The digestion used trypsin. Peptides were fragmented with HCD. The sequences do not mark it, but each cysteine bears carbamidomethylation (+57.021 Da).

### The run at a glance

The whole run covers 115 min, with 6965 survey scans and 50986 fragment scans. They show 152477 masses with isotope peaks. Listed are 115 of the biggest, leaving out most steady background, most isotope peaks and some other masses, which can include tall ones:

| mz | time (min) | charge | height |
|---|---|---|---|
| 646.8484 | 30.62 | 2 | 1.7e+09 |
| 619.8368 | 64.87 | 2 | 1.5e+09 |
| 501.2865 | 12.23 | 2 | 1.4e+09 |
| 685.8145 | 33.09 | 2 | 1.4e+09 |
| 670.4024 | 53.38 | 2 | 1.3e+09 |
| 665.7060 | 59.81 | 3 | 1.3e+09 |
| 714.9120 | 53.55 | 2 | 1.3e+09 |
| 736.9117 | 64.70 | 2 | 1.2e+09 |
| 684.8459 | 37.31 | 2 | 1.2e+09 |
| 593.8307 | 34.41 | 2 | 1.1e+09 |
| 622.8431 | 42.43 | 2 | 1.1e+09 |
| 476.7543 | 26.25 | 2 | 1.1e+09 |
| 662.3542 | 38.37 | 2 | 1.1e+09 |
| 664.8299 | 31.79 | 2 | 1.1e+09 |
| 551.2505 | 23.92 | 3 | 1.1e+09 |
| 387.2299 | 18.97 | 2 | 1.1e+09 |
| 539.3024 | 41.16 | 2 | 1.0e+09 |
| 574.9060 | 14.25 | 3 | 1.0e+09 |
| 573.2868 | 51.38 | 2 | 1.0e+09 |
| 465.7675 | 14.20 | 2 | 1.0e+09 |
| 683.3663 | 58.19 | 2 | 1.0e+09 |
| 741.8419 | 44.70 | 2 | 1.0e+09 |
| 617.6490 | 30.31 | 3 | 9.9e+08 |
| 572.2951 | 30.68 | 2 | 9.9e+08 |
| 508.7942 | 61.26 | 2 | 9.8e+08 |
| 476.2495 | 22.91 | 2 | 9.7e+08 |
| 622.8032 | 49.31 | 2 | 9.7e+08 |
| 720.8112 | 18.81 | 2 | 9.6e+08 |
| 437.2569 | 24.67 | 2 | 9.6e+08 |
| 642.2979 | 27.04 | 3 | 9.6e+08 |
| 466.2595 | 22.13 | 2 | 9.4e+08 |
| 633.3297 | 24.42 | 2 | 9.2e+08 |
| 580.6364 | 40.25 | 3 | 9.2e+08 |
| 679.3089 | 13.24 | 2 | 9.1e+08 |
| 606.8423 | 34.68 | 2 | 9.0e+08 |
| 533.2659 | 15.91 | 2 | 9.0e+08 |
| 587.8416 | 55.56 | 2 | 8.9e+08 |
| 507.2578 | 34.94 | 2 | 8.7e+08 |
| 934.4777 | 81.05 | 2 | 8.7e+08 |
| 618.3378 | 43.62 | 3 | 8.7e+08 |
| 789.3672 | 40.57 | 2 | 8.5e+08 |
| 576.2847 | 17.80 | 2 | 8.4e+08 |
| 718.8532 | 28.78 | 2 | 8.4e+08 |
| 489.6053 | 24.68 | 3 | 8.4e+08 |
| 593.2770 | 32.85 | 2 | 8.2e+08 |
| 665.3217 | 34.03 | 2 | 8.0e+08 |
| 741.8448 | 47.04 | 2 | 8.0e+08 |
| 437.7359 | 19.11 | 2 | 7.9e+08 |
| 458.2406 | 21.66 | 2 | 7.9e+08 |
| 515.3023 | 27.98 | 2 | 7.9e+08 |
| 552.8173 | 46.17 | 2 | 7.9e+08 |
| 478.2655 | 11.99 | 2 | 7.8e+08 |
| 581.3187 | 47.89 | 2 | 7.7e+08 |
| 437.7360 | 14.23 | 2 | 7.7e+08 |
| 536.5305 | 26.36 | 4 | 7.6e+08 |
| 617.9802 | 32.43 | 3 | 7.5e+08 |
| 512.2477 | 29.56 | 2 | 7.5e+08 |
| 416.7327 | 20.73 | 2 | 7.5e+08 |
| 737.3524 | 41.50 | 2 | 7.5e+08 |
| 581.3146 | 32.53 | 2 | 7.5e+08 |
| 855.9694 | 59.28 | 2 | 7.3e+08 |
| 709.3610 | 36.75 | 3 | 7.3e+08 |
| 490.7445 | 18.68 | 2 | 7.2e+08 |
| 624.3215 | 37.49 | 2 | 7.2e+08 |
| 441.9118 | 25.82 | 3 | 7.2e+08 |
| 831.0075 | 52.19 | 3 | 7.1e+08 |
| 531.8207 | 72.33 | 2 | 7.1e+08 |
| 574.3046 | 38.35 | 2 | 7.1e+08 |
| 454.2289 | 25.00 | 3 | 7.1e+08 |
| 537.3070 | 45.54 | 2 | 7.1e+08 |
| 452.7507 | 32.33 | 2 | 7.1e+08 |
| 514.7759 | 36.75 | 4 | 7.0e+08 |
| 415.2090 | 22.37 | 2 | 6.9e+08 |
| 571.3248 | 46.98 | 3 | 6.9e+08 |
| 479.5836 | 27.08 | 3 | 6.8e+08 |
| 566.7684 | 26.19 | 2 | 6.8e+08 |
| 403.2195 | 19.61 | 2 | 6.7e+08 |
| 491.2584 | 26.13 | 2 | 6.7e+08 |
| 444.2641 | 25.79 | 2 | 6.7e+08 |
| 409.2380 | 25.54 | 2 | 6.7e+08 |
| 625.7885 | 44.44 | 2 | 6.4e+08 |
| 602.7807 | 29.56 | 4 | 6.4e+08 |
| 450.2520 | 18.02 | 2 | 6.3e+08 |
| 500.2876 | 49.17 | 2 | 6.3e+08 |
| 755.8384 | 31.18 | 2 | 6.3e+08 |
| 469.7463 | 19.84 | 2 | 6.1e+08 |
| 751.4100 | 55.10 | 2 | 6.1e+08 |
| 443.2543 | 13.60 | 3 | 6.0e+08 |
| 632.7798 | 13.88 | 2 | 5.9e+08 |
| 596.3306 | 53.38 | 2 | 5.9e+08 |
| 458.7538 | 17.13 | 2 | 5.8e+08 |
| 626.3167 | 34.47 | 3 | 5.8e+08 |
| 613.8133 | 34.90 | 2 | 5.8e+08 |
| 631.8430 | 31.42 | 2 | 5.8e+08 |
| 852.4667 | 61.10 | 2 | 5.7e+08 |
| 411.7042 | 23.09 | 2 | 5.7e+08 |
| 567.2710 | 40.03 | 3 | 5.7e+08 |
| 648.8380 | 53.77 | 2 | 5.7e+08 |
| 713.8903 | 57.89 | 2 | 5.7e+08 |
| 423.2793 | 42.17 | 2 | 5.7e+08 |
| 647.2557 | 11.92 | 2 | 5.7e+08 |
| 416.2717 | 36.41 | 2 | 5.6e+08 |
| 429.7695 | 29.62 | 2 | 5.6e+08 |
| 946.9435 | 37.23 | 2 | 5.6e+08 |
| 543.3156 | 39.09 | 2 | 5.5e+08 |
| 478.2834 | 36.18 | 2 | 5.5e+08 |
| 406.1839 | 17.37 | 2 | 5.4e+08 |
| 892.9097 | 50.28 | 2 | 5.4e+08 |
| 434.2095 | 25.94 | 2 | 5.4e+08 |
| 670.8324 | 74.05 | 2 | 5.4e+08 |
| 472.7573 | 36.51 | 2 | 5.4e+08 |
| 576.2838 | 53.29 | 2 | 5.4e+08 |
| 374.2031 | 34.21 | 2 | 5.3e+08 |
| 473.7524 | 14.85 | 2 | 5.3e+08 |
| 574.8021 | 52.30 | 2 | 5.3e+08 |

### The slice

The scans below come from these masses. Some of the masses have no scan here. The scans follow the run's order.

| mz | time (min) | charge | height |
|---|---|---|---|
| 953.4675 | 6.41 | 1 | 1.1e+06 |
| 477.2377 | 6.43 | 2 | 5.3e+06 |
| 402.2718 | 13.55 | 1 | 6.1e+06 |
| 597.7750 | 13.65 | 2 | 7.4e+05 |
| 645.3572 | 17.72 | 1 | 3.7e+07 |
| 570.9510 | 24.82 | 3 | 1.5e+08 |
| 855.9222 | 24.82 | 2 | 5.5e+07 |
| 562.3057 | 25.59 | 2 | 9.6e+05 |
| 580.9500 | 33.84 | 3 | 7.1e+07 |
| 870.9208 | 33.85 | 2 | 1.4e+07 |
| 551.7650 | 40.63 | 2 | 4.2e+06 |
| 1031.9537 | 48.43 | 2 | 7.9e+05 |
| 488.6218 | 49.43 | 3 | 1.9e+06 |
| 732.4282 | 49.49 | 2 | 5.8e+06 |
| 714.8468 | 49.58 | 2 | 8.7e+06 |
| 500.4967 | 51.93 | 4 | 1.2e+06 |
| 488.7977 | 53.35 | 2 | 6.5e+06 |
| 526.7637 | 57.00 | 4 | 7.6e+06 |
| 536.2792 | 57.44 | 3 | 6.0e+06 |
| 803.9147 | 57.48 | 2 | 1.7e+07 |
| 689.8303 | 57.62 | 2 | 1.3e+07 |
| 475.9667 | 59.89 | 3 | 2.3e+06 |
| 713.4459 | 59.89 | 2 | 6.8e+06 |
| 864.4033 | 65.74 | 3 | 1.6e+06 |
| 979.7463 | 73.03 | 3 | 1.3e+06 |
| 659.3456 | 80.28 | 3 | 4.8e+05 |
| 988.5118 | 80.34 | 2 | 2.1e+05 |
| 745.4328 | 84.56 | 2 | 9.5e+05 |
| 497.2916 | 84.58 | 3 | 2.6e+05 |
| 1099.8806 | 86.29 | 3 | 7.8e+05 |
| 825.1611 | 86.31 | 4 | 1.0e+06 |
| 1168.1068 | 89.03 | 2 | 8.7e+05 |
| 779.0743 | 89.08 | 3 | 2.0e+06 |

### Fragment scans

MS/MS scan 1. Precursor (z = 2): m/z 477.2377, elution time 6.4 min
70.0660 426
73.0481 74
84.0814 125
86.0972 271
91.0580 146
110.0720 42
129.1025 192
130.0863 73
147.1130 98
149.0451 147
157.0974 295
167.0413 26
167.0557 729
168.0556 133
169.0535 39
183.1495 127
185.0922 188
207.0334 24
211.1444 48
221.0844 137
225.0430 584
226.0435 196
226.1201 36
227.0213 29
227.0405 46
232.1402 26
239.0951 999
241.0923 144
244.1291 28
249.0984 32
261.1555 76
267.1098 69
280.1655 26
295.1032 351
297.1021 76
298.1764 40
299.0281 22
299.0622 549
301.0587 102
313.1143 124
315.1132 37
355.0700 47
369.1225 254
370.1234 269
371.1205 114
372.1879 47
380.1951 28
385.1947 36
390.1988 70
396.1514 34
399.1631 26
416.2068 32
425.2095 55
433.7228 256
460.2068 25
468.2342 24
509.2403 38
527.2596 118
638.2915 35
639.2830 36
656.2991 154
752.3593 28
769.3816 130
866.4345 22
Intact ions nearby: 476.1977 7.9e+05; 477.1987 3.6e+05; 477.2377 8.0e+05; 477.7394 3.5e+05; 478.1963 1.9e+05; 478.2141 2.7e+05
Peak labels:
  147.1130 y1
  261.1555 y2
  390.1988 y3
  527.2596 y4
  656.2991 y5
  769.3816 y6
  385.1947 y6^2
  866.4345 y7
  433.7228 y7^2
  185.0922 b2
  298.1764 b3
  129.1025 y1-18
  130.0863 y1-17
  244.1291 y2-17
  372.1879 y3-18
  638.2915 y5-18
  752.3593 y6-17
  425.2095 y7-17^2
  280.1655 b3-18
  157.0974 a2
  468.2342 parent-18^2
  380.1951 int(IEH)
  396.1514 int(EHE)
  70.0660 Imm-P
  84.0814 Imm-K-17
  86.0972 Imm-L/I
  110.0720 Imm-H
Leading candidate: SPIEHENK
How sure: confident, 99%
Not ruled out: none

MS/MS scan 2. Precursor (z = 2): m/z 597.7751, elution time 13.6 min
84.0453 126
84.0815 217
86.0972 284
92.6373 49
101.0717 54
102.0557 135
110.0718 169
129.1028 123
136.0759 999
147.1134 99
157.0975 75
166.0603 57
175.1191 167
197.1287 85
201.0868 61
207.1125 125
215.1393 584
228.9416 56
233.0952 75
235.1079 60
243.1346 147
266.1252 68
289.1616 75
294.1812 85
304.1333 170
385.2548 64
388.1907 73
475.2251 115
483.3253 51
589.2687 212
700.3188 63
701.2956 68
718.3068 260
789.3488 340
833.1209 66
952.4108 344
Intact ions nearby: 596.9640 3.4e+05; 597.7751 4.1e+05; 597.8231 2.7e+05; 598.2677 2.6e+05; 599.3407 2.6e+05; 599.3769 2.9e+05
Peak labels:
  175.1191 y1
  289.1616 y2
  475.2251 y4
  589.2687 y5
  718.3068 y6
  789.3488 y7
  952.4108 y8
  243.1346 b2
  388.1907 b3-18
  102.0557 a1
  215.1393 a2
  201.0868 int(AE)
  207.1125 int(YA-28)
  235.1079 int(YA)
  84.0453 Imm-E-18
  86.0972 Imm-L/I
  136.0759 Imm-Y
Leading candidate: EIYAENGENR
How sure: confident, 99%
Not ruled out: none

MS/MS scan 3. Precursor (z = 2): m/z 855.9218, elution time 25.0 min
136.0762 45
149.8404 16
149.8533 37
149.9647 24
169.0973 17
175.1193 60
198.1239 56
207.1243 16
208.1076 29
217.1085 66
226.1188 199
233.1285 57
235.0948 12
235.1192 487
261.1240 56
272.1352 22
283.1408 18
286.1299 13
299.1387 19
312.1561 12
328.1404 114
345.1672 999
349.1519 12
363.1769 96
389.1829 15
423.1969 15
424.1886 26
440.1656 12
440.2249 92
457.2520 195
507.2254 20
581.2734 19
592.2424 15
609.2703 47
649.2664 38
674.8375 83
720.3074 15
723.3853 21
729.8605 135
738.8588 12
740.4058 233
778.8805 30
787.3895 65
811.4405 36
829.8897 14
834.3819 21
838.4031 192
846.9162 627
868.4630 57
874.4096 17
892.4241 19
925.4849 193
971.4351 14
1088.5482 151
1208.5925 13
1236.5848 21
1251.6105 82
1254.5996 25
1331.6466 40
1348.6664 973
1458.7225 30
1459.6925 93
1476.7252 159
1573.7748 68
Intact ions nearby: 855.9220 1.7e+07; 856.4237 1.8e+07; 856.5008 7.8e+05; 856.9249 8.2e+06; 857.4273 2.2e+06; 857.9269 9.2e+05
Peak labels:
  175.1193 y1
  457.2520 y4
  740.4058 y7
  811.4405 y8
  868.4630 y9
  925.4849 y10
  1088.5482 y11
  1251.6105 y12
  1348.6664 y13
  674.8375 y13^2
  1476.7252 y14
  738.8588 y14^2
  1573.7748 y15
  787.3895 y15^2
  235.1192 b2
  363.1769 b3
  971.4351 b9
  1254.5996 b12
  272.1352 y2-17
  440.2249 y4-17
  723.3853 y7-17
  1331.6466 y13-17
  1458.7225 y14-18
  1459.6925 y14-17
  729.8605 y14-18^2
  778.8805 y15-17^2
  217.1085 b2-18
  345.1672 b3-18
  1236.5848 b12-18
  207.1243 a2
  846.9162 parent-18^2
  169.0973 int(AP)
  198.1239 int(PQ-28)
  226.1188 int(PQ)
  233.1285 int(PY-28)
  261.1240 int(PY)
  283.1408 int(PAN)
  349.1519 int(YGGA)
  389.1829 int(QPY)
  424.1886 int(PYY)
  609.2703 int(PYYGGA)
  136.0762 Imm-Y
Leading candidate: HPQPYYGGAPSVPANR
How sure: confident, 99%
Not ruled out: none

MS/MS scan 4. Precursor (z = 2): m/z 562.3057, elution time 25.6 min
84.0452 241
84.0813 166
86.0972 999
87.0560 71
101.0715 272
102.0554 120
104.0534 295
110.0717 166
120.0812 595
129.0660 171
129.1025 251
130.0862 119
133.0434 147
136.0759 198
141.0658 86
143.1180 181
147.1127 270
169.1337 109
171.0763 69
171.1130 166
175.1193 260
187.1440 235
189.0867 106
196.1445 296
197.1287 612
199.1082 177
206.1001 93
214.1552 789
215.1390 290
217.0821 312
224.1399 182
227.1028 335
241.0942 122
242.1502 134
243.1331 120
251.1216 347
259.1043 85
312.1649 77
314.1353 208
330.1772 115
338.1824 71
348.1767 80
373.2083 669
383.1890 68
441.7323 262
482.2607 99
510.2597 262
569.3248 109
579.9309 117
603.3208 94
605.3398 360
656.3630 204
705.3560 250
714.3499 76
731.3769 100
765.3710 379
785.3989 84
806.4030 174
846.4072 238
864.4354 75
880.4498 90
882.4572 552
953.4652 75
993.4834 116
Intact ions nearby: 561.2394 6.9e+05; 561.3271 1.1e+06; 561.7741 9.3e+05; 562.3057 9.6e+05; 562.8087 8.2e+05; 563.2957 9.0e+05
Peak labels:
  147.1127 y1
  373.2083 y3
  569.3248 y5
  656.3630 y6
  785.3989 y7
  882.4572 y8
  441.7323 y8^2
  242.1502 b2
  129.1025 y1-18
  130.0862 y1-17
  224.1399 b2-18
  101.0715 a1
  214.1552 a2
  314.1353 int(PES)
  510.2597 int(PESPV)
  84.0452 Imm-E-18
  84.0813 Imm-K-17
  86.0972 Imm-L/I
  102.0554 Imm-E
Leading candidate: QLPESPVPEK
How sure: confident, 99%
Not ruled out: none

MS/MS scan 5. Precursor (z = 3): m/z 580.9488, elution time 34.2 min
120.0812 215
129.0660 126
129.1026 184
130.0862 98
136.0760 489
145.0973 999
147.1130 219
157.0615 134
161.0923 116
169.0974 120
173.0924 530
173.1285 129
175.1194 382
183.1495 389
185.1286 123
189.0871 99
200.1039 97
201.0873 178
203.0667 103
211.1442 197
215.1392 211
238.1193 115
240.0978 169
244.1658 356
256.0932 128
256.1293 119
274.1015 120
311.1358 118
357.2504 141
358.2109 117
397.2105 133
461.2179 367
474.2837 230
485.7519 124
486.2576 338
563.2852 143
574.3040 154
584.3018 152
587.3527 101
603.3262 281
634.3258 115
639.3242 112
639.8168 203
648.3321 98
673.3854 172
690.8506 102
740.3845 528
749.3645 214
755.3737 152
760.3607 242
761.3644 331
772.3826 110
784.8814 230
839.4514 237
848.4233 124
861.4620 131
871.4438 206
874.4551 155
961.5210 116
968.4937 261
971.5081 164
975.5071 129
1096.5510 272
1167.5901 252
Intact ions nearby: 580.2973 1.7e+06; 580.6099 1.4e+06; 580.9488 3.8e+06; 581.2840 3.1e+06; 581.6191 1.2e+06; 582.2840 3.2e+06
Peak labels:
  175.1194 y1
  474.2837 y3
  603.3262 y4
  740.3845 y5
  839.4514 y6
  968.4937 y7
  1096.5510 y8
  1167.5901 y9
  584.3018 y9^2
  648.3321 y10^2
  784.8814 y13^2
  173.0924 b2
  639.3242 y10-18^2
  639.8168 y10-17^2
  145.0973 a2
  256.0932 int(SGE-18)
  274.1015 int(SGE)
Leading candidate: TASGEQAQEVHEWIR
How sure: confident, 99%
Not ruled out: none

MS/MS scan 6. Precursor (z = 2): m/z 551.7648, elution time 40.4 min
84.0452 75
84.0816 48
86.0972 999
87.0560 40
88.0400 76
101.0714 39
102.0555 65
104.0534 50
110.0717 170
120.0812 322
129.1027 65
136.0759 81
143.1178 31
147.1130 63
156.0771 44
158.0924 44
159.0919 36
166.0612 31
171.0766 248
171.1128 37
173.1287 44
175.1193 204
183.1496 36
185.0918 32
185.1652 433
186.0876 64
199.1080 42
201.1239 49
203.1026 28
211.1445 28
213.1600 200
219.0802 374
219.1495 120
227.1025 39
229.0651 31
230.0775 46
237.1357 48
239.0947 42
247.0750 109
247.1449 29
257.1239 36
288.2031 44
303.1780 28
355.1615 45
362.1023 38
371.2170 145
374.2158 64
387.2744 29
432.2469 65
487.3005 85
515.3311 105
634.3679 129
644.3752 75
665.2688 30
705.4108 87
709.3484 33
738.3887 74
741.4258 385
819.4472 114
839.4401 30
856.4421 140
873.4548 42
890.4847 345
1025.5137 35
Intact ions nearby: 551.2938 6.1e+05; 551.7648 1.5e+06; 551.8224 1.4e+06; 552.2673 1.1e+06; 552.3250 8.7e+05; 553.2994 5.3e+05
Peak labels:
  175.1193 y1
  288.2031 y2
  387.2744 y3
  515.3311 y4
  644.3752 y5
  741.4258 y6
  371.2170 y6^2
  247.0750 b2
  362.1023 b3
  158.0924 y1-17
  229.0651 b2-18
  88.0400 a1
  219.0802 a2
  199.1080 int(PE-28)
  227.1025 int(PE)
  355.1615 int(PEQ)
  84.0452 Imm-E-18
  86.0972 Imm-L/I
  101.0714 Imm-Q
  102.0555 Imm-E
  104.0534 Imm-M
Leading candidate: DMDPEQVLR
How sure: confident, 99%
Not ruled out: none
Further peaks fit a co-eluting peptide: LVANAFLAQR [z=2] - b2 213.1600, y2 303.1780, y3 374.2158, y4 487.3005, y5 634.3679, y7 819.4472, y8 890.4847

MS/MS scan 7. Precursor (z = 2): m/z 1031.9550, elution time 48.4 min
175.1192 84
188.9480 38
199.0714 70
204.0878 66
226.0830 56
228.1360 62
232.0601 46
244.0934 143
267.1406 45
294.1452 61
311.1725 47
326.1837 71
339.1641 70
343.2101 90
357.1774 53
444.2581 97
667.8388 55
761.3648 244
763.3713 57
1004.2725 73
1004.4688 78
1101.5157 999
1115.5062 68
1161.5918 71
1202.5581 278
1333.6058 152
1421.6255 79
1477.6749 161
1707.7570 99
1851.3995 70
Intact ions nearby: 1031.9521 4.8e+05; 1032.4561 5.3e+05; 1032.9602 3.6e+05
Peak labels:
  175.1192 y1
  343.2101 y3
  444.2581 y4
  761.3648 y7
  1004.4688 y9
  1101.5157 y10
  1202.5581 y11
  1333.6058 y12
  244.0934 b2
  357.1774 b3
  326.1837 y3-17
  226.0830 b2-18
  339.1641 b3-18
  228.1360 int(NL)
Leading candidate: ENLNDGSMTPGWGMETPAR
How sure: confident, 99%
Not ruled out: none

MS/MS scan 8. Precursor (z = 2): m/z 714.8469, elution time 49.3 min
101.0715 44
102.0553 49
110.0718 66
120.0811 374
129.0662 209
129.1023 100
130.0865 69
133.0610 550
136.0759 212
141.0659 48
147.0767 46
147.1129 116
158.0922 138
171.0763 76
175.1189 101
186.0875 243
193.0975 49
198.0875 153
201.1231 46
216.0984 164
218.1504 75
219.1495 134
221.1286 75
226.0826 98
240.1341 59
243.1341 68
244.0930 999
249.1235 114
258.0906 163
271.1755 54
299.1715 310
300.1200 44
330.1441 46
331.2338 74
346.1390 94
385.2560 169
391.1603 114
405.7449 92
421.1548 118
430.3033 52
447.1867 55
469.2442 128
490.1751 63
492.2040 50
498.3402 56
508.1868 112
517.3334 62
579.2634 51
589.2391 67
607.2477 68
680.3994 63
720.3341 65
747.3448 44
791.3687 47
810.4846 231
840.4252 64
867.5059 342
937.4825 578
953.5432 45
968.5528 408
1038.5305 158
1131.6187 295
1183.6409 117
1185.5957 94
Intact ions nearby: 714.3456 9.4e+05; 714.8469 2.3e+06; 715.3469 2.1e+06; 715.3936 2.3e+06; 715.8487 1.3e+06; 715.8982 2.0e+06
Peak labels:
  147.1129 y1
  218.1504 y2
  331.2338 y3
  430.3033 y4
  517.3334 y5
  680.3994 y6
  840.4252 y7
  937.4825 y8
  469.2442 y8^2
  1038.5305 y9
  1185.5957 y10
  244.0930 b2
  391.1603 b3
  492.2040 b4
  129.1023 y1-18
  130.0865 y1-17
  201.1231 y2-17
  226.0826 b2-18
  216.0984 a2
  421.1548 int(PCY)
  508.1868 int(PCYS)
  720.3341 int(PCYSVL)
  101.0715 Imm-Q
  120.0811 Imm-F
  136.0759 Imm-Y
Leading candidate: N(deam)QFTPCYSVLAK
How sure: leaning, 80%
Not ruled out: NQ(deam)FTPCYSVLAK [doubtful, 20%]

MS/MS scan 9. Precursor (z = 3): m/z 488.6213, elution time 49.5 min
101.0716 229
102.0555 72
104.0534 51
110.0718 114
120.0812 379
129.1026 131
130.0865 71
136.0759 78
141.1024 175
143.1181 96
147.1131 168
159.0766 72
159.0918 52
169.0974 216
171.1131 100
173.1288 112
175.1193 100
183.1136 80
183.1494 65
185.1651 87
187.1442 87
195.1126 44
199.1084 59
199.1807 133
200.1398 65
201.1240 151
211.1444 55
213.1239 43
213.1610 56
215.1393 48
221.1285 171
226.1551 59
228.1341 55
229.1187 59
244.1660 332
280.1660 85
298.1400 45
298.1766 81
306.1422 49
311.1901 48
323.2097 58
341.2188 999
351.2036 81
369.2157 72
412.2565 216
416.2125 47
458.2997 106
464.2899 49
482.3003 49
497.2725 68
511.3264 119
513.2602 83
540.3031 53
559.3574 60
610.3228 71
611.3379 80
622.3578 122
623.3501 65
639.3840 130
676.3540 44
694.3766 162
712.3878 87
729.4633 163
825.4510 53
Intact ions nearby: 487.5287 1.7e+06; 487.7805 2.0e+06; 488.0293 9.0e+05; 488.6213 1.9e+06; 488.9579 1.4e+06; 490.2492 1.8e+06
Peak labels:
  147.1131 y1
  244.1660 y2
  341.2188 y3
  171.1131 y3^2
  412.2565 y4
  511.3264 y5
  639.3840 y6
  169.0974 b2
  369.2157 b4
  482.3003 b5
  611.3379 b6
  712.3878 b7
  129.1026 y1-18
  130.0865 y1-17
  226.1551 y2-18
  323.2097 y3-18
  622.3578 y6-17
  351.2036 b4-18
  464.2899 b5-18
  694.3766 b7-18
  141.1024 a2
  173.1288 int(LS-28)
  183.1136 int(LS-18)
  183.1494 int(PL-28)
  187.1442 int(TI-28)
  195.1126 int(PP)
  200.1398 int(QV-28)
  201.1240 int(LS)
  211.1444 int(PL)
  215.1393 int(TI)
  228.1341 int(QV)
  280.1660 int(PLS-18)
  298.1766 int(PLS)
  540.3031 int(PLSIE)
  101.0716 Imm-Q
  102.0555 Imm-E
Leading candidate: APLSIETIQVAPPK
How sure: confident, 99%
Not ruled out: none

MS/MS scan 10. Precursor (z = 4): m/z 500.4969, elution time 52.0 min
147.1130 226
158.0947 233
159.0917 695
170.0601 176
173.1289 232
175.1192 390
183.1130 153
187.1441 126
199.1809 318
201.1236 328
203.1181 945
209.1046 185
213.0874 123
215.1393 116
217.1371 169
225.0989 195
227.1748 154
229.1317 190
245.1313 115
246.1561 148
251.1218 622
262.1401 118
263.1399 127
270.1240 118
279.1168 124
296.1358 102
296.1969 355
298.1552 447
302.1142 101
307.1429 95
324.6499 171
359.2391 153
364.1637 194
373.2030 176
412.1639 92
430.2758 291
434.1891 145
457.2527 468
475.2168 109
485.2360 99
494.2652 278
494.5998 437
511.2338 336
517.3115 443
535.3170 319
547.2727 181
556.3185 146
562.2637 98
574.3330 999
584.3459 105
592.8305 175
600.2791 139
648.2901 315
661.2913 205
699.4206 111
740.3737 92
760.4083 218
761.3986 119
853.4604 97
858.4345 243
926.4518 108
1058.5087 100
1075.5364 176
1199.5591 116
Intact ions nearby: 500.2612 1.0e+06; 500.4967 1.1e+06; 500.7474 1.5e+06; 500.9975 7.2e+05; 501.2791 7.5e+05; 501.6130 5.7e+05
Peak labels:
  147.1130 y1
  307.1429 y2
  364.1637 y3
  511.2338 y4
  648.2901 y5
  324.6499 y5^2
  858.4345 y7
  1199.5591 y10
  600.2791 y10^2
  475.2168 y12^3
  926.4518 y16^2
  279.1168 b2
  485.2360 y8-18^2
  562.2637 b10-18^2
  251.1218 a2
  296.1358 int(AHS)
Leading candidate: FMLLAHSPDEPIHFGCK
How sure: confident, 99%
Not ruled out: none

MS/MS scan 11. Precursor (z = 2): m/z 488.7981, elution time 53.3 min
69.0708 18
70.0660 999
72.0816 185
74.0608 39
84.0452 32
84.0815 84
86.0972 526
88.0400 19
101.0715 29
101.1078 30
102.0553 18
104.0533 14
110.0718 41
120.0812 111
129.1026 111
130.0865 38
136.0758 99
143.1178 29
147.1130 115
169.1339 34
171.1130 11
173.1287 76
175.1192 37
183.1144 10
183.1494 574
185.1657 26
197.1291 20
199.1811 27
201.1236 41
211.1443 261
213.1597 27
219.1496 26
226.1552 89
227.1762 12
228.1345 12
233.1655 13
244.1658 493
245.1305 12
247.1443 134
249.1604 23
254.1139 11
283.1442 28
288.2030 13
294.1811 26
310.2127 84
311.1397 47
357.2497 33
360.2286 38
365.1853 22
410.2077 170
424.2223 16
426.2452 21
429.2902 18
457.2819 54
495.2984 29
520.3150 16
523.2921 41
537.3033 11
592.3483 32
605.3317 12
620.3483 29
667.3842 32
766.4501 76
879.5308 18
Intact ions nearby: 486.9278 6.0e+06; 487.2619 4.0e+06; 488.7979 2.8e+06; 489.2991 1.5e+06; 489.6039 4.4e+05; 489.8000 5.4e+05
Peak labels:
  147.1130 y1
  244.1658 y2
  357.2497 y3
  520.3150 y4
  667.3842 y5
  766.4501 y6
  879.5308 y7
  211.1443 b2
  310.2127 b3
  457.2819 b4
  620.3483 b5
  129.1026 y1-18
  130.0865 y1-17
  226.1552 y2-18
  183.1494 a2
  592.3483 a5
  185.1657 int(IV-28)
  213.1597 int(IV)
  219.1496 int(VF-28)
  247.1443 int(VF)
  283.1442 int(FY-28)
  311.1397 int(FY)
  360.2286 int(IVF)
  410.2077 int(VFY)
  424.2223 int(FYI)
  523.2921 int(IVFY)
  70.0660 Imm-P
  72.0816 Imm-V
  84.0815 Imm-K-17
  86.0972 Imm-L/I
  101.1078 Imm-K
  120.0812 Imm-F
  136.0758 Imm-Y
Leading candidate: PIVFYIPK
How sure: confident, 99%
Not ruled out: none

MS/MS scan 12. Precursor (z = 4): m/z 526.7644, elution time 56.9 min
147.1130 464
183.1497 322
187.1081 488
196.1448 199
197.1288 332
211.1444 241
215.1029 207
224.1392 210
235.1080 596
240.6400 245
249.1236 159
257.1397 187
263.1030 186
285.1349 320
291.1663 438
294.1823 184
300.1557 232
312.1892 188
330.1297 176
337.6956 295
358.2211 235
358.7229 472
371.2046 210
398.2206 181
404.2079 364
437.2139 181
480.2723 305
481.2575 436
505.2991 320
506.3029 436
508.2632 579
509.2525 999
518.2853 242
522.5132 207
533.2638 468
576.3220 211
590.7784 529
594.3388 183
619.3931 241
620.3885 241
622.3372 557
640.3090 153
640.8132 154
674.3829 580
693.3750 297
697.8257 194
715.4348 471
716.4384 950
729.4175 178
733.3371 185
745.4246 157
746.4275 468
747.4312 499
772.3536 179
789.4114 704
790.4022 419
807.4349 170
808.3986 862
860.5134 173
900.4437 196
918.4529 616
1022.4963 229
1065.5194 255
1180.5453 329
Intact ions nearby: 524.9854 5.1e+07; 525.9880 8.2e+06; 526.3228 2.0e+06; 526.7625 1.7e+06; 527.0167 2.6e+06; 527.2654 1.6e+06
Peak labels:
  147.1130 y1
  674.3829 y5
  337.6956 y5^2
  789.4114 y6
  918.4529 y7
  1065.5194 y8
  533.2638 y8^2
  1180.5453 y9
  590.7784 y9^2
  640.3090 y10^2
  697.8257 y11^2
  733.3371 y12^2
  900.4437 y7-18
  224.1392 b2-18
  371.2046 b3-18
  508.2632 b4-18
  509.2525 b4-17
  622.3372 b5-17
  693.3750 b6-17
  808.3986 b7-17
  404.2079 b7-18^2
  1022.4963 b9-17
  187.1081 int(DV-28)
  215.1029 int(DV)
  235.1080 int(DF-28)
  257.1397 int(FH-28)
  263.1030 int(DF)
  285.1349 int(FH)
  300.1557 int(LAD)
  330.1297 int(DVD)
  398.2206 int(LFH)
  437.2139 int(HLAD)
  640.8132 y10^2 iso1
Leading candidate: QLFHLADVDFEDERLEK
How sure: confident, 99%
Not ruled out: none

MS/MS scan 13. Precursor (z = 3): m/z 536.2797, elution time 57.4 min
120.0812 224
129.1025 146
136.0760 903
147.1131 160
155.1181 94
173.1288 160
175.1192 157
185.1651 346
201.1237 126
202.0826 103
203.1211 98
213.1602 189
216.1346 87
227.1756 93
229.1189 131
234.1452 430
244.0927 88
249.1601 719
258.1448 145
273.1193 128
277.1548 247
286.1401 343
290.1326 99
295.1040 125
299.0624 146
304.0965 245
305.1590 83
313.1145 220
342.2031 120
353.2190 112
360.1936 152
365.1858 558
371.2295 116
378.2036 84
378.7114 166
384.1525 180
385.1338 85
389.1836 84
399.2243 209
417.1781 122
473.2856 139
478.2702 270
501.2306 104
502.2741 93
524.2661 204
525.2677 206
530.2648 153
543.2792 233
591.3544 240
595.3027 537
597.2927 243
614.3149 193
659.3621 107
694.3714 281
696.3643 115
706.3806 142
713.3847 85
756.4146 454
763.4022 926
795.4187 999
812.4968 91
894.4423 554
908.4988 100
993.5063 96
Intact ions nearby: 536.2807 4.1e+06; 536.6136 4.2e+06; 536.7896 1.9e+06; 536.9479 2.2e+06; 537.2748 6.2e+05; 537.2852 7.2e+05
Peak labels:
  147.1131 y1
  234.1452 y2
  365.1858 y3
  478.2702 y4
  591.3544 y5
  706.3806 y6
  763.4022 y7
  894.4423 y8
  993.5063 y9
  213.1602 b2
  342.2031 b3
  543.2792 b5
  614.3149 b6
  713.3847 b7
  129.1025 y1-18
  216.1346 y2-18
  524.2661 y10-17^2
  525.2677 b5-18
  597.2927 b6-17
  696.3643 b7-17
  185.1651 a2
  258.1448 int(SAV)
  273.1193 int(NSA)
  286.1401 int(GDL)
  304.0965 int(MGD)
  389.1836 int(SAVM)
  399.2243 int(GDLL)
  417.1781 int(MGDL)
Leading candidate: LVENSAVMGDLLMSK
How sure: confident, 99%
Not ruled out: none
Further peaks fit a co-eluting peptide: YLTVAAMFR [z=2] - y1 175.1192, b2 277.1548, b3 378.2036, y5 595.3027, y6 694.3714, y7 795.4187, y8 908.4988

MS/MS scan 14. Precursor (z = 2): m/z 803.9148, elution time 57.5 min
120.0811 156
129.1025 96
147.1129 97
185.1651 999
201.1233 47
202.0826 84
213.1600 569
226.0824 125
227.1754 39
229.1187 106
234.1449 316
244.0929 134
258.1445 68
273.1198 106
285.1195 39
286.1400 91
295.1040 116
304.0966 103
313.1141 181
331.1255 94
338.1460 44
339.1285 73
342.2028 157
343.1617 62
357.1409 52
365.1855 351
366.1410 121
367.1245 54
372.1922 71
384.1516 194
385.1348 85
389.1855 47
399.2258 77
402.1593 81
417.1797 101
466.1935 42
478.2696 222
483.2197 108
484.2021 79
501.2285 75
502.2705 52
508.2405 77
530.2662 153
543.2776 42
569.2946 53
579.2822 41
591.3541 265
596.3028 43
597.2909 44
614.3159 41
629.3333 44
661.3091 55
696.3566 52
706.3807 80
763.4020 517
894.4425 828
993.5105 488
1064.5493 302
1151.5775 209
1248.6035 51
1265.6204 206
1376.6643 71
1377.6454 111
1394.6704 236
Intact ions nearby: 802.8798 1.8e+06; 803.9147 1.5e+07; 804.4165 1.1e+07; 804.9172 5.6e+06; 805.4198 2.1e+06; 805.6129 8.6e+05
The same neutral mass as scan 13, in a different charge state and at about the same time. Recurring here: that scan's y2, y3, y4, y5, y6, y7, y8 and y9.
Peak labels:
  147.1129 y1
  234.1449 y2
  365.1855 y3
  478.2696 y4
  591.3541 y5
  706.3807 y6
  763.4020 y7
  894.4425 y8
  993.5105 y9
  1064.5493 y10
  1151.5775 y11
  1265.6204 y12
  1394.6704 y13
  213.1600 b2
  342.2028 b3
  543.2776 b5
  614.3159 b6
  129.1025 y1-18
  1248.6035 y12-17
  1376.6643 y13-18
  1377.6454 y13-17
  596.3028 b6-18
  597.2909 b6-17
  696.3566 b7-17
  185.1651 a2
  201.1233 int(VE-28)
  202.0826 int(NS)
  226.0824 int(EN-18)
  227.1754 int(LL)
  229.1187 int(VE)
  244.0929 int(EN)
  258.1445 int(SAV)
  273.1198 int(NSA)
  286.1400 int(GDL)
  304.0966 int(MGD)
  313.1141 int(ENS-18)
  331.1255 int(ENS)
  343.1617 int(VEN)
  389.1855 int(SAVM)
  399.2258 int(GDLL)
  402.1593 int(ENSA)
  417.1797 int(MGDL)
Leading candidate: LVENSAVMGDLLMSK
How sure: confident, 99%
Not ruled out: none

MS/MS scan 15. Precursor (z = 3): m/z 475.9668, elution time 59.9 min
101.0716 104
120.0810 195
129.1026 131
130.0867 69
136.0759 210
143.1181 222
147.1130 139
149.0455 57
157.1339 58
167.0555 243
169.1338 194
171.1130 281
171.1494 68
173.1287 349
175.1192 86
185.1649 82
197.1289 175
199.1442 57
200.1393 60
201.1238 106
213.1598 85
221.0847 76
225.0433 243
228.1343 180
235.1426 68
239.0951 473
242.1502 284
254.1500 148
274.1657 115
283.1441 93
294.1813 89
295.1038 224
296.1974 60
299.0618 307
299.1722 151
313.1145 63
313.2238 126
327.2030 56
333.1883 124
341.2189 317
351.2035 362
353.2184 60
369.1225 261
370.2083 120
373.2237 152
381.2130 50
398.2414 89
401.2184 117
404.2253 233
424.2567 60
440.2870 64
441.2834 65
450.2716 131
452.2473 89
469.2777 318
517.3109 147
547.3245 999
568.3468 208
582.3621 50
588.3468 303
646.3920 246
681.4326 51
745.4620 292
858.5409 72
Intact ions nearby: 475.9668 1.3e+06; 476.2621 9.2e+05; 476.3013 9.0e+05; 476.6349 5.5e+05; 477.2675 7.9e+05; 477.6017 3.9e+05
Peak labels:
  147.1130 y1
  294.1813 y2
  351.2035 y3
  450.2716 y4
  547.3245 y5
  274.1657 y5^2
  646.3920 y6
  745.4620 y7
  858.5409 y8
  171.1130 b2
  242.1502 b3
  341.2189 b4
  469.2777 b5
  568.3468 b6
  681.4326 b7
  129.1026 y1-18
  130.0867 y1-17
  452.2473 b5-17
  143.1181 a2
  313.2238 a4
  441.2834 a5
  169.1338 int(VP-28)
  171.1494 int(VV-28)
  185.1649 int(VI-28)
  197.1289 int(VP)
  199.1442 int(VV)
  200.1393 int(VQ-28)
  213.1598 int(VI)
  228.1343 int(VQ)
  254.1500 int(PVG)
  296.1974 int(VVP)
  299.1722 int(AVQ)
  327.2030 int(VQV)
  353.2184 int(VPVG)
  370.2083 int(AAVQ)
  398.2414 int(AVQV)
  401.2184 int(PVGF)
  440.2870 int(VQVI)
  101.0716 Imm-Q
  120.0810 Imm-F
Leading candidate: VAAVQVIVVPVGFK
How sure: confident, 99%
Not ruled out: none

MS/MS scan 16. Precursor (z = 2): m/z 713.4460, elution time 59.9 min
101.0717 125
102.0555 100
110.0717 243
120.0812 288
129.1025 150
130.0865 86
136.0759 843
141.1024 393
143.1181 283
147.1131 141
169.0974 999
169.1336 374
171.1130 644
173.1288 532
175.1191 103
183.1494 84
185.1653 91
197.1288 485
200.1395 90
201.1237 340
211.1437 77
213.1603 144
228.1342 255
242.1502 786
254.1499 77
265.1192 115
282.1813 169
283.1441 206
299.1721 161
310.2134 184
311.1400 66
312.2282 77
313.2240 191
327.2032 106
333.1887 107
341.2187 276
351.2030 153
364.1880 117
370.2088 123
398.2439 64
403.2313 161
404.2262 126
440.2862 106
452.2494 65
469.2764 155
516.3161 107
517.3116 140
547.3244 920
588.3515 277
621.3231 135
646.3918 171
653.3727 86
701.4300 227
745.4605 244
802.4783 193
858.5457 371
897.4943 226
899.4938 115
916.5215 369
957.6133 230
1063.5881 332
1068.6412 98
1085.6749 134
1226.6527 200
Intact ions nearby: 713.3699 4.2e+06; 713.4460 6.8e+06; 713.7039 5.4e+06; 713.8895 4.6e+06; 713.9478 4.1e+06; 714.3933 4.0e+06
Same neutral mass as scan 15, in a different charge state and at about the same time. Shared peaks include that scan's b4, b5, y1, y3, y5, y6, y7 and y8.
Peak labels:
  147.1131 y1
  351.2030 y3
  547.3244 y5
  646.3918 y6
  745.4605 y7
  858.5457 y8
  957.6133 y9
  1085.6749 y10
  171.1130 b2
  242.1502 b3
  341.2187 b4
  469.2764 b5
  129.1025 y1-18
  130.0865 y1-17
  1068.6412 y10-17
  452.2494 b5-17
  143.1181 a2
  313.2240 a4
  254.1499 int(PVG)
  299.1721 int(AVQ)
  312.2282 int(VIV)
  327.2032 int(VQV)
  370.2088 int(AAVQ)
  440.2862 int(VQVI)
  101.0717 Imm-Q
  120.0812 Imm-F
Leading candidate: VAAVQVIVVPVGFK
How sure: confident, 99%
Not ruled out: none
Further peaks fit a co-eluting peptide: SIYFNTLALAGTR [z=2] - y1 175.1191, b2 201.1237, y3 333.1887, b3 364.1880, y4 404.2262, y5 517.3116, y6 588.3515, y7 701.4300, y8 802.4783, y9 916.5215, y10 1063.5881, y11 1226.6527

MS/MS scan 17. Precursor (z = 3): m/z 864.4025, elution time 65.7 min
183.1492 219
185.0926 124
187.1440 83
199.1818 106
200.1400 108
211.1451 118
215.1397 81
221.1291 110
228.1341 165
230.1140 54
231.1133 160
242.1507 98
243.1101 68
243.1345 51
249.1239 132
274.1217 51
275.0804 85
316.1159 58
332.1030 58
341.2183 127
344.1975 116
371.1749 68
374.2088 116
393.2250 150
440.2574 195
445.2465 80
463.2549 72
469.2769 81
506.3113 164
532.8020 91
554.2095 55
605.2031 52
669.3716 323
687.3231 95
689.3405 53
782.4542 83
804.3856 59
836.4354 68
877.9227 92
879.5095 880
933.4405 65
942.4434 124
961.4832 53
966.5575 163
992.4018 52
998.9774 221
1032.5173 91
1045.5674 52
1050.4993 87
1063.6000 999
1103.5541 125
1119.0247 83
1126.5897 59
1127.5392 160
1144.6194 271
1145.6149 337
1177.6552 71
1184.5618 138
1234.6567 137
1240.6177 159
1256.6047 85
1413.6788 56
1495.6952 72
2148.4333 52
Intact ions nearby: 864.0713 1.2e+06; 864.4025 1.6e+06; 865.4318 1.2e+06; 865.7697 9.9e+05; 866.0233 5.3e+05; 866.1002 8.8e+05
Peak labels:
  393.2250 y3
  506.3113 y4
  669.3716 y5
  782.4542 y6
  879.5095 y7
  440.2574 y7^2
  1063.6000 y9
  1234.6567 y11
  249.1239 b2
  463.2549 b4
  689.3405 y12-17^2
  231.1133 b2-18
  344.1975 b3-18
  445.2465 b4-18
  221.1291 a2
  183.1492 int(PI-28)
  185.0926 int(PS)
  187.1440 int(TL-28)
  211.1451 int(PI)
  215.1397 int(TL)
  230.1140 int(TQ)
  275.0804 int(CN)
  332.1030 int(NCG)
  374.2088 int(PIY)
Leading candidate: FTLTQCNTDNCGNPSPIYIAFR selected as M+2
How sure: fairly confident, 85%
Not ruled out: FTLTQCN(deam)TDNCGNPSPIYIAFR selected as M+1 [doubtful, 5%]; FTLTQCNTDN(deam)CGNPSPIYIAFR selected as M+1 [doubtful, 5%]

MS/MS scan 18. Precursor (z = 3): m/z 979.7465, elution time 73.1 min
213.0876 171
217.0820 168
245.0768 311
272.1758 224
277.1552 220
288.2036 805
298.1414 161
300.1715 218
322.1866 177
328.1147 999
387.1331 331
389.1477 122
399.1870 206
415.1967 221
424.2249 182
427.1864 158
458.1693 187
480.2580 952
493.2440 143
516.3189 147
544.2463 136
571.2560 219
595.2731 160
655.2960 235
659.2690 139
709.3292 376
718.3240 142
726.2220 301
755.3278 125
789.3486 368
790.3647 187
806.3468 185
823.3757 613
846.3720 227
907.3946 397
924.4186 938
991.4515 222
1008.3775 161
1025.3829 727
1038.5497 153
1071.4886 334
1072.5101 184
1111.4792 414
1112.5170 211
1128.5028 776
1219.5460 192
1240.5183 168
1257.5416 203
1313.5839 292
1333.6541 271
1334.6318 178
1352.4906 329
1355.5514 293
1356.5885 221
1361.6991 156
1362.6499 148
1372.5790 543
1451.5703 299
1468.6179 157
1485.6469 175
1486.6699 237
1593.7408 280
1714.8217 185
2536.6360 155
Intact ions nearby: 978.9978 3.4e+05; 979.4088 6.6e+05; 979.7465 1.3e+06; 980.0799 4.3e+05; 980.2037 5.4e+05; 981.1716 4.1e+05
Peak labels: no ion series assigned
Leading candidate: unidentified

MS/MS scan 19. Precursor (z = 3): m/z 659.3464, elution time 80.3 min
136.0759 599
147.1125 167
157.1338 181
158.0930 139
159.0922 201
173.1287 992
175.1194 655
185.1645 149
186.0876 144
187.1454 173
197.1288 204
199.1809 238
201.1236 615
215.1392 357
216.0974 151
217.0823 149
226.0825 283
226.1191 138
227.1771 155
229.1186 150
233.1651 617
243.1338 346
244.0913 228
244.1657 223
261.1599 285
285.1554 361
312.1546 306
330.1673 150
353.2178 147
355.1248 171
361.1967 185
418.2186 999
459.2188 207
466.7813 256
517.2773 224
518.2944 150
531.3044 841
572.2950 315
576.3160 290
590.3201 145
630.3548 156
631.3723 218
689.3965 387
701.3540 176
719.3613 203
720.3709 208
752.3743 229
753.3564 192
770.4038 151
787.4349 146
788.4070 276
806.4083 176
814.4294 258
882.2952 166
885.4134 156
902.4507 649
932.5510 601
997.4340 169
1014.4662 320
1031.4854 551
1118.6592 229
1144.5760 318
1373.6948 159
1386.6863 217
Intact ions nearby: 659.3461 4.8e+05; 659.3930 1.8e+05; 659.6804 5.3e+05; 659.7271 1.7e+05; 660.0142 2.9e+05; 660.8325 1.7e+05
Peak labels:
  175.1194 y1
  361.1967 y2
  418.2186 y3
  531.3044 y4
  788.4070 y6
  902.4507 y7
  1031.4854 y8
  1144.5760 y9
  1386.6863 y11
  261.1599 b2
  590.3201 b5
  719.3613 b6
  158.0930 y1-17
  770.4038 y6-18
  885.4134 y7-17
  1014.4662 y8-17
  459.2188 b4-18
  701.3540 b6-18
  814.4294 b7-18
  233.1651 a2
  187.1454 int(TI-28)
  197.1288 int(TI-18)
  199.1809 int(LL-28)
  201.1236 int(LD-28)
  215.1392 int(TI)
  216.0974 int(EN-28)
  217.0823 int(DT)
  226.0825 int(EN-18)
  227.1771 int(LL)
  229.1186 int(LD)
  243.1338 int(IE)
  244.0913 int(EN)
  312.1546 int(LDT-18)
  330.1673 int(LDT)
  159.0922 Imm-W
Leading candidate: FLDTIELLENEQIGWR
How sure: confident, 99%
Not ruled out: none

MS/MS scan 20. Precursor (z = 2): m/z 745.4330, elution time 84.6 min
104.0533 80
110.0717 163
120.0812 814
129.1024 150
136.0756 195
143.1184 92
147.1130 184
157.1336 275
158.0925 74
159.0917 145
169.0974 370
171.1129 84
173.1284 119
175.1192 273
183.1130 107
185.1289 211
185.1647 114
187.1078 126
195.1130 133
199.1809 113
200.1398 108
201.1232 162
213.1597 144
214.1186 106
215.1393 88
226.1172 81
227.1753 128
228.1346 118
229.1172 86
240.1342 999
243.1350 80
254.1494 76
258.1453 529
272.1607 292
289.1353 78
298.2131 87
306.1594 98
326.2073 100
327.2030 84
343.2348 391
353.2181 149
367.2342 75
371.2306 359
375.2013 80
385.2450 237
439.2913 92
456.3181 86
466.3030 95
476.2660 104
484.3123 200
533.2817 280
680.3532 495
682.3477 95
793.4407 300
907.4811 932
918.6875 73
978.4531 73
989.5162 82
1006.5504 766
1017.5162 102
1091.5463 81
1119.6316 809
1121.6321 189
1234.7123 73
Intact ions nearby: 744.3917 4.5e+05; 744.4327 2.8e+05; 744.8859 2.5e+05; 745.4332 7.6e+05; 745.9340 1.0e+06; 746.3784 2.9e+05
Peak labels:
  175.1192 y1
  306.1594 y2
  476.2660 y4
  533.2817 y5
  680.3532 y6
  793.4407 y7
  907.4811 y8
  1006.5504 y9
  1119.6316 y10
  187.1078 b2
  258.1453 b3
  371.2306 b4
  484.3123 b5
  158.0925 y1-17
  289.1353 y2-17
  989.5162 y9-17
  169.0974 b2-18
  240.1342 b3-18
  353.2181 b4-18
  466.3030 b5-18
  343.2348 a4
  456.3181 a5
  143.1184 int(GI-28)
  157.1336 int(AI-28)
  171.1129 int(GI)
  185.1289 int(AI)
  185.1647 int(LV-28)
  199.1809 int(IL-28)
  200.1398 int(NI-28)
  213.1597 int(LV)
  214.1186 int(VN)
  227.1753 int(IL)
  228.1346 int(NI)
  254.1494 int(SAI-18)
  272.1607 int(SAI)
  298.2131 int(AIL)
  327.2030 int(LVN)
  375.2013 int(NIF)
  385.2450 int(SAIL)
  104.0533 Imm-M
  120.0812 Imm-F
Leading candidate: VSAILVNIFGGIMR
How sure: confident, 99%
Not ruled out: none

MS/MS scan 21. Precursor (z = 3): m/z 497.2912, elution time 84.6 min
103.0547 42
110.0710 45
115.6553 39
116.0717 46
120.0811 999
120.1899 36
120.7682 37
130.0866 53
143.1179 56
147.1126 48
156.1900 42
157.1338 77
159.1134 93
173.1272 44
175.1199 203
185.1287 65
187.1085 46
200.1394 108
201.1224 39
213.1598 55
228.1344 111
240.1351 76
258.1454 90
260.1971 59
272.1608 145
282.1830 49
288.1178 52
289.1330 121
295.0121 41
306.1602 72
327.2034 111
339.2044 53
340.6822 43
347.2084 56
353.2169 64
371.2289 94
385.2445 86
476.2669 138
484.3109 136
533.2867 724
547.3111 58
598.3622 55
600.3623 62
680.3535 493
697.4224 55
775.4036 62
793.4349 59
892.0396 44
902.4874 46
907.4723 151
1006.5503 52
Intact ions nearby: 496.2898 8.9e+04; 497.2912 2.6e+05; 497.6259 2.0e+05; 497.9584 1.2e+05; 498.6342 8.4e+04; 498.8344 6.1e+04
Same neutral mass as scan 20, in a different charge state and at about the same time. The peaks in common include that scan's y1, y2, y4, y5, y6, y7, y8 and y9.
Peak labels:
  175.1199 y1
  306.1602 y2
  476.2669 y4
  533.2867 y5
  680.3535 y6
  340.6822 y6^2
  793.4349 y7
  907.4723 y8
  1006.5503 y9
  187.1085 b2
  258.1454 b3
  371.2289 b4
  484.3109 b5
  697.4224 b7
  289.1330 y2-17
  240.1351 b3-18
  353.2169 b4-18
  159.1134 a2
  157.1338 int(AI-28)
  185.1287 int(AI)
  200.1394 int(NI-28)
  213.1598 int(LV)
  228.1344 int(NI)
  272.1608 int(SAI)
  327.2034 int(LVN)
  385.2445 int(SAIL)
  120.0811 Imm-F
Leading candidate: VSAILVNIFGGIMR
How sure: confident, 99%
Not ruled out: none

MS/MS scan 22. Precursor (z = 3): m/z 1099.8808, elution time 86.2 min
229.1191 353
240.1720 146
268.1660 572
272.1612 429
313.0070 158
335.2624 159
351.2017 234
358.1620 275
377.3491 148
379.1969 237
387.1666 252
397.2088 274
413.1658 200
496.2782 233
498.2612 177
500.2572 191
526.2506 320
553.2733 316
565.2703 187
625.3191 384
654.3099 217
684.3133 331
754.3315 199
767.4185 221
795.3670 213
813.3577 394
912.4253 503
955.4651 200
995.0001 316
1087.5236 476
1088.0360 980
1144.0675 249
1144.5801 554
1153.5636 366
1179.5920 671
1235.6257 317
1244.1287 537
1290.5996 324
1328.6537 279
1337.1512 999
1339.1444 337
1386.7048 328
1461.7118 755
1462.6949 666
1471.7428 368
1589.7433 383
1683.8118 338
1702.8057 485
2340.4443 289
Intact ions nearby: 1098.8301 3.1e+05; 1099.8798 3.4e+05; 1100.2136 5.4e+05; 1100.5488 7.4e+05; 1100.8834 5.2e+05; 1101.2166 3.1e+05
Peak labels:
  553.2733 y4
  684.3133 y5
  813.3577 y6
  912.4253 y7
  1153.5636 y9
  1461.7118 y12
  1589.7433 y13
  795.3670 y13^2
  1702.8057 y14
  1087.5236 y19^2
  1144.0675 y20^2
  1179.5920 y21^2
  1244.1287 y22^2
  1337.1512 y23^2
  1386.7048 y24^2
  229.1191 b2
  358.1620 b3
  526.2506 b5
  625.3191 b6
  1235.6257 y22-17^2
  1328.6537 y23-17^2
  268.1660 int(PAV)
  387.1666 int(WEA)
  397.2088 int(EPAV)
  413.1658 int(DEPA)
Leading candidate: LDEPAVWEALGETALLQGNHQIVEMSYQR
How sure: confident, 99%
Not ruled out: none

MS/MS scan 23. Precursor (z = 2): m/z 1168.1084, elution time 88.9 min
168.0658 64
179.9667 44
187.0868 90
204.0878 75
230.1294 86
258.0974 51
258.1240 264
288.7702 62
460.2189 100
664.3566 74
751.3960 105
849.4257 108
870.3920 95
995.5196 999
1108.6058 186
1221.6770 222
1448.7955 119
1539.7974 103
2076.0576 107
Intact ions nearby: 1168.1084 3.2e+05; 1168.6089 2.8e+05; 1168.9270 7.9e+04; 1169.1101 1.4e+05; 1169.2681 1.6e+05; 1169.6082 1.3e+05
Peak labels:
  664.3566 y6
  751.3960 y7
  995.5196 y9
  1108.6058 y10
  1221.6770 y11
  1448.7955 y14
  258.1240 b2
  230.1294 a2
  460.2189 int(PFSGA)
Leading candidate: AWIDTNDAGAVLIPFSGAFELK
How sure: fairly confident, 90%
Not ruled out: none

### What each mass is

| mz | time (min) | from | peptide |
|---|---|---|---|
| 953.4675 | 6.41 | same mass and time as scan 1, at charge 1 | SPIEHENK |
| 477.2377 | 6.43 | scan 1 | SPIEHENK |
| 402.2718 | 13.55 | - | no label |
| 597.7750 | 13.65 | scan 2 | EIYAENGENR |
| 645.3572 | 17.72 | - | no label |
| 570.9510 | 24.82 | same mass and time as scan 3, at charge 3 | HPQPYYGGAPSVPANR |
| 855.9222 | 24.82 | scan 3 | HPQPYYGGAPSVPANR |
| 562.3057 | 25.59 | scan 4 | QLPESPVPEK |
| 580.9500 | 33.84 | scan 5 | TASGEQAQEVHEWIR |
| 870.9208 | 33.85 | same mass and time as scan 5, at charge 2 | TASGEQAQEVHEWIR |
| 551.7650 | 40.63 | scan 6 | DMDPEQVLR |
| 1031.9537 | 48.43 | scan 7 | ENLNDGSMTPGWGMETPAR |
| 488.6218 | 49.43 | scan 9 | APLSIETIQVAPPK |
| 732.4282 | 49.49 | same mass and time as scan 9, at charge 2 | APLSIETIQVAPPK |
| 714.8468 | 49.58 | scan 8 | N(deam)QFTPCYSVLAK (site uncertain) |
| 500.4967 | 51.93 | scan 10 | FMLLAHSPDEPIHFGCK |
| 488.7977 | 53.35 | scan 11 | PIVFYIPK |
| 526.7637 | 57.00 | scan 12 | QLFHLADVDFEDERLEK |
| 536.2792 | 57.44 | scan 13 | LVENSAVMGDLLMSK |
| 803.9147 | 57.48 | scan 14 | LVENSAVMGDLLMSK |
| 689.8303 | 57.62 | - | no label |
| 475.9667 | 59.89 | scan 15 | VAAVQVIVVPVGFK |
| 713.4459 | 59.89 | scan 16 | VAAVQVIVVPVGFK |
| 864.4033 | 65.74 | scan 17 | FTLTQCNTDNCGNPSPIYIAFR selected as M+2 |
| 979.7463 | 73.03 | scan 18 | no label |
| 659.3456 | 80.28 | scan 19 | FLDTIELLENEQIGWR |
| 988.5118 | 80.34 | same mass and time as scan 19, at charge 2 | FLDTIELLENEQIGWR |
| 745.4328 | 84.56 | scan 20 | VSAILVNIFGGIMR |
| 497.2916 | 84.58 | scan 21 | VSAILVNIFGGIMR |
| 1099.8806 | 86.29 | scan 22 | LDEPAVWEALGETALLQGNHQIVEMSYQR |
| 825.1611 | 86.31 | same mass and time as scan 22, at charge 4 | LDEPAVWEALGETALLQGNHQIVEMSYQR |
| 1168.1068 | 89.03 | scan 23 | AWIDTNDAGAVLIPFSGAFELK |
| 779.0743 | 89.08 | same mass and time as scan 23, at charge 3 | AWIDTNDAGAVLIPFSGAFELK |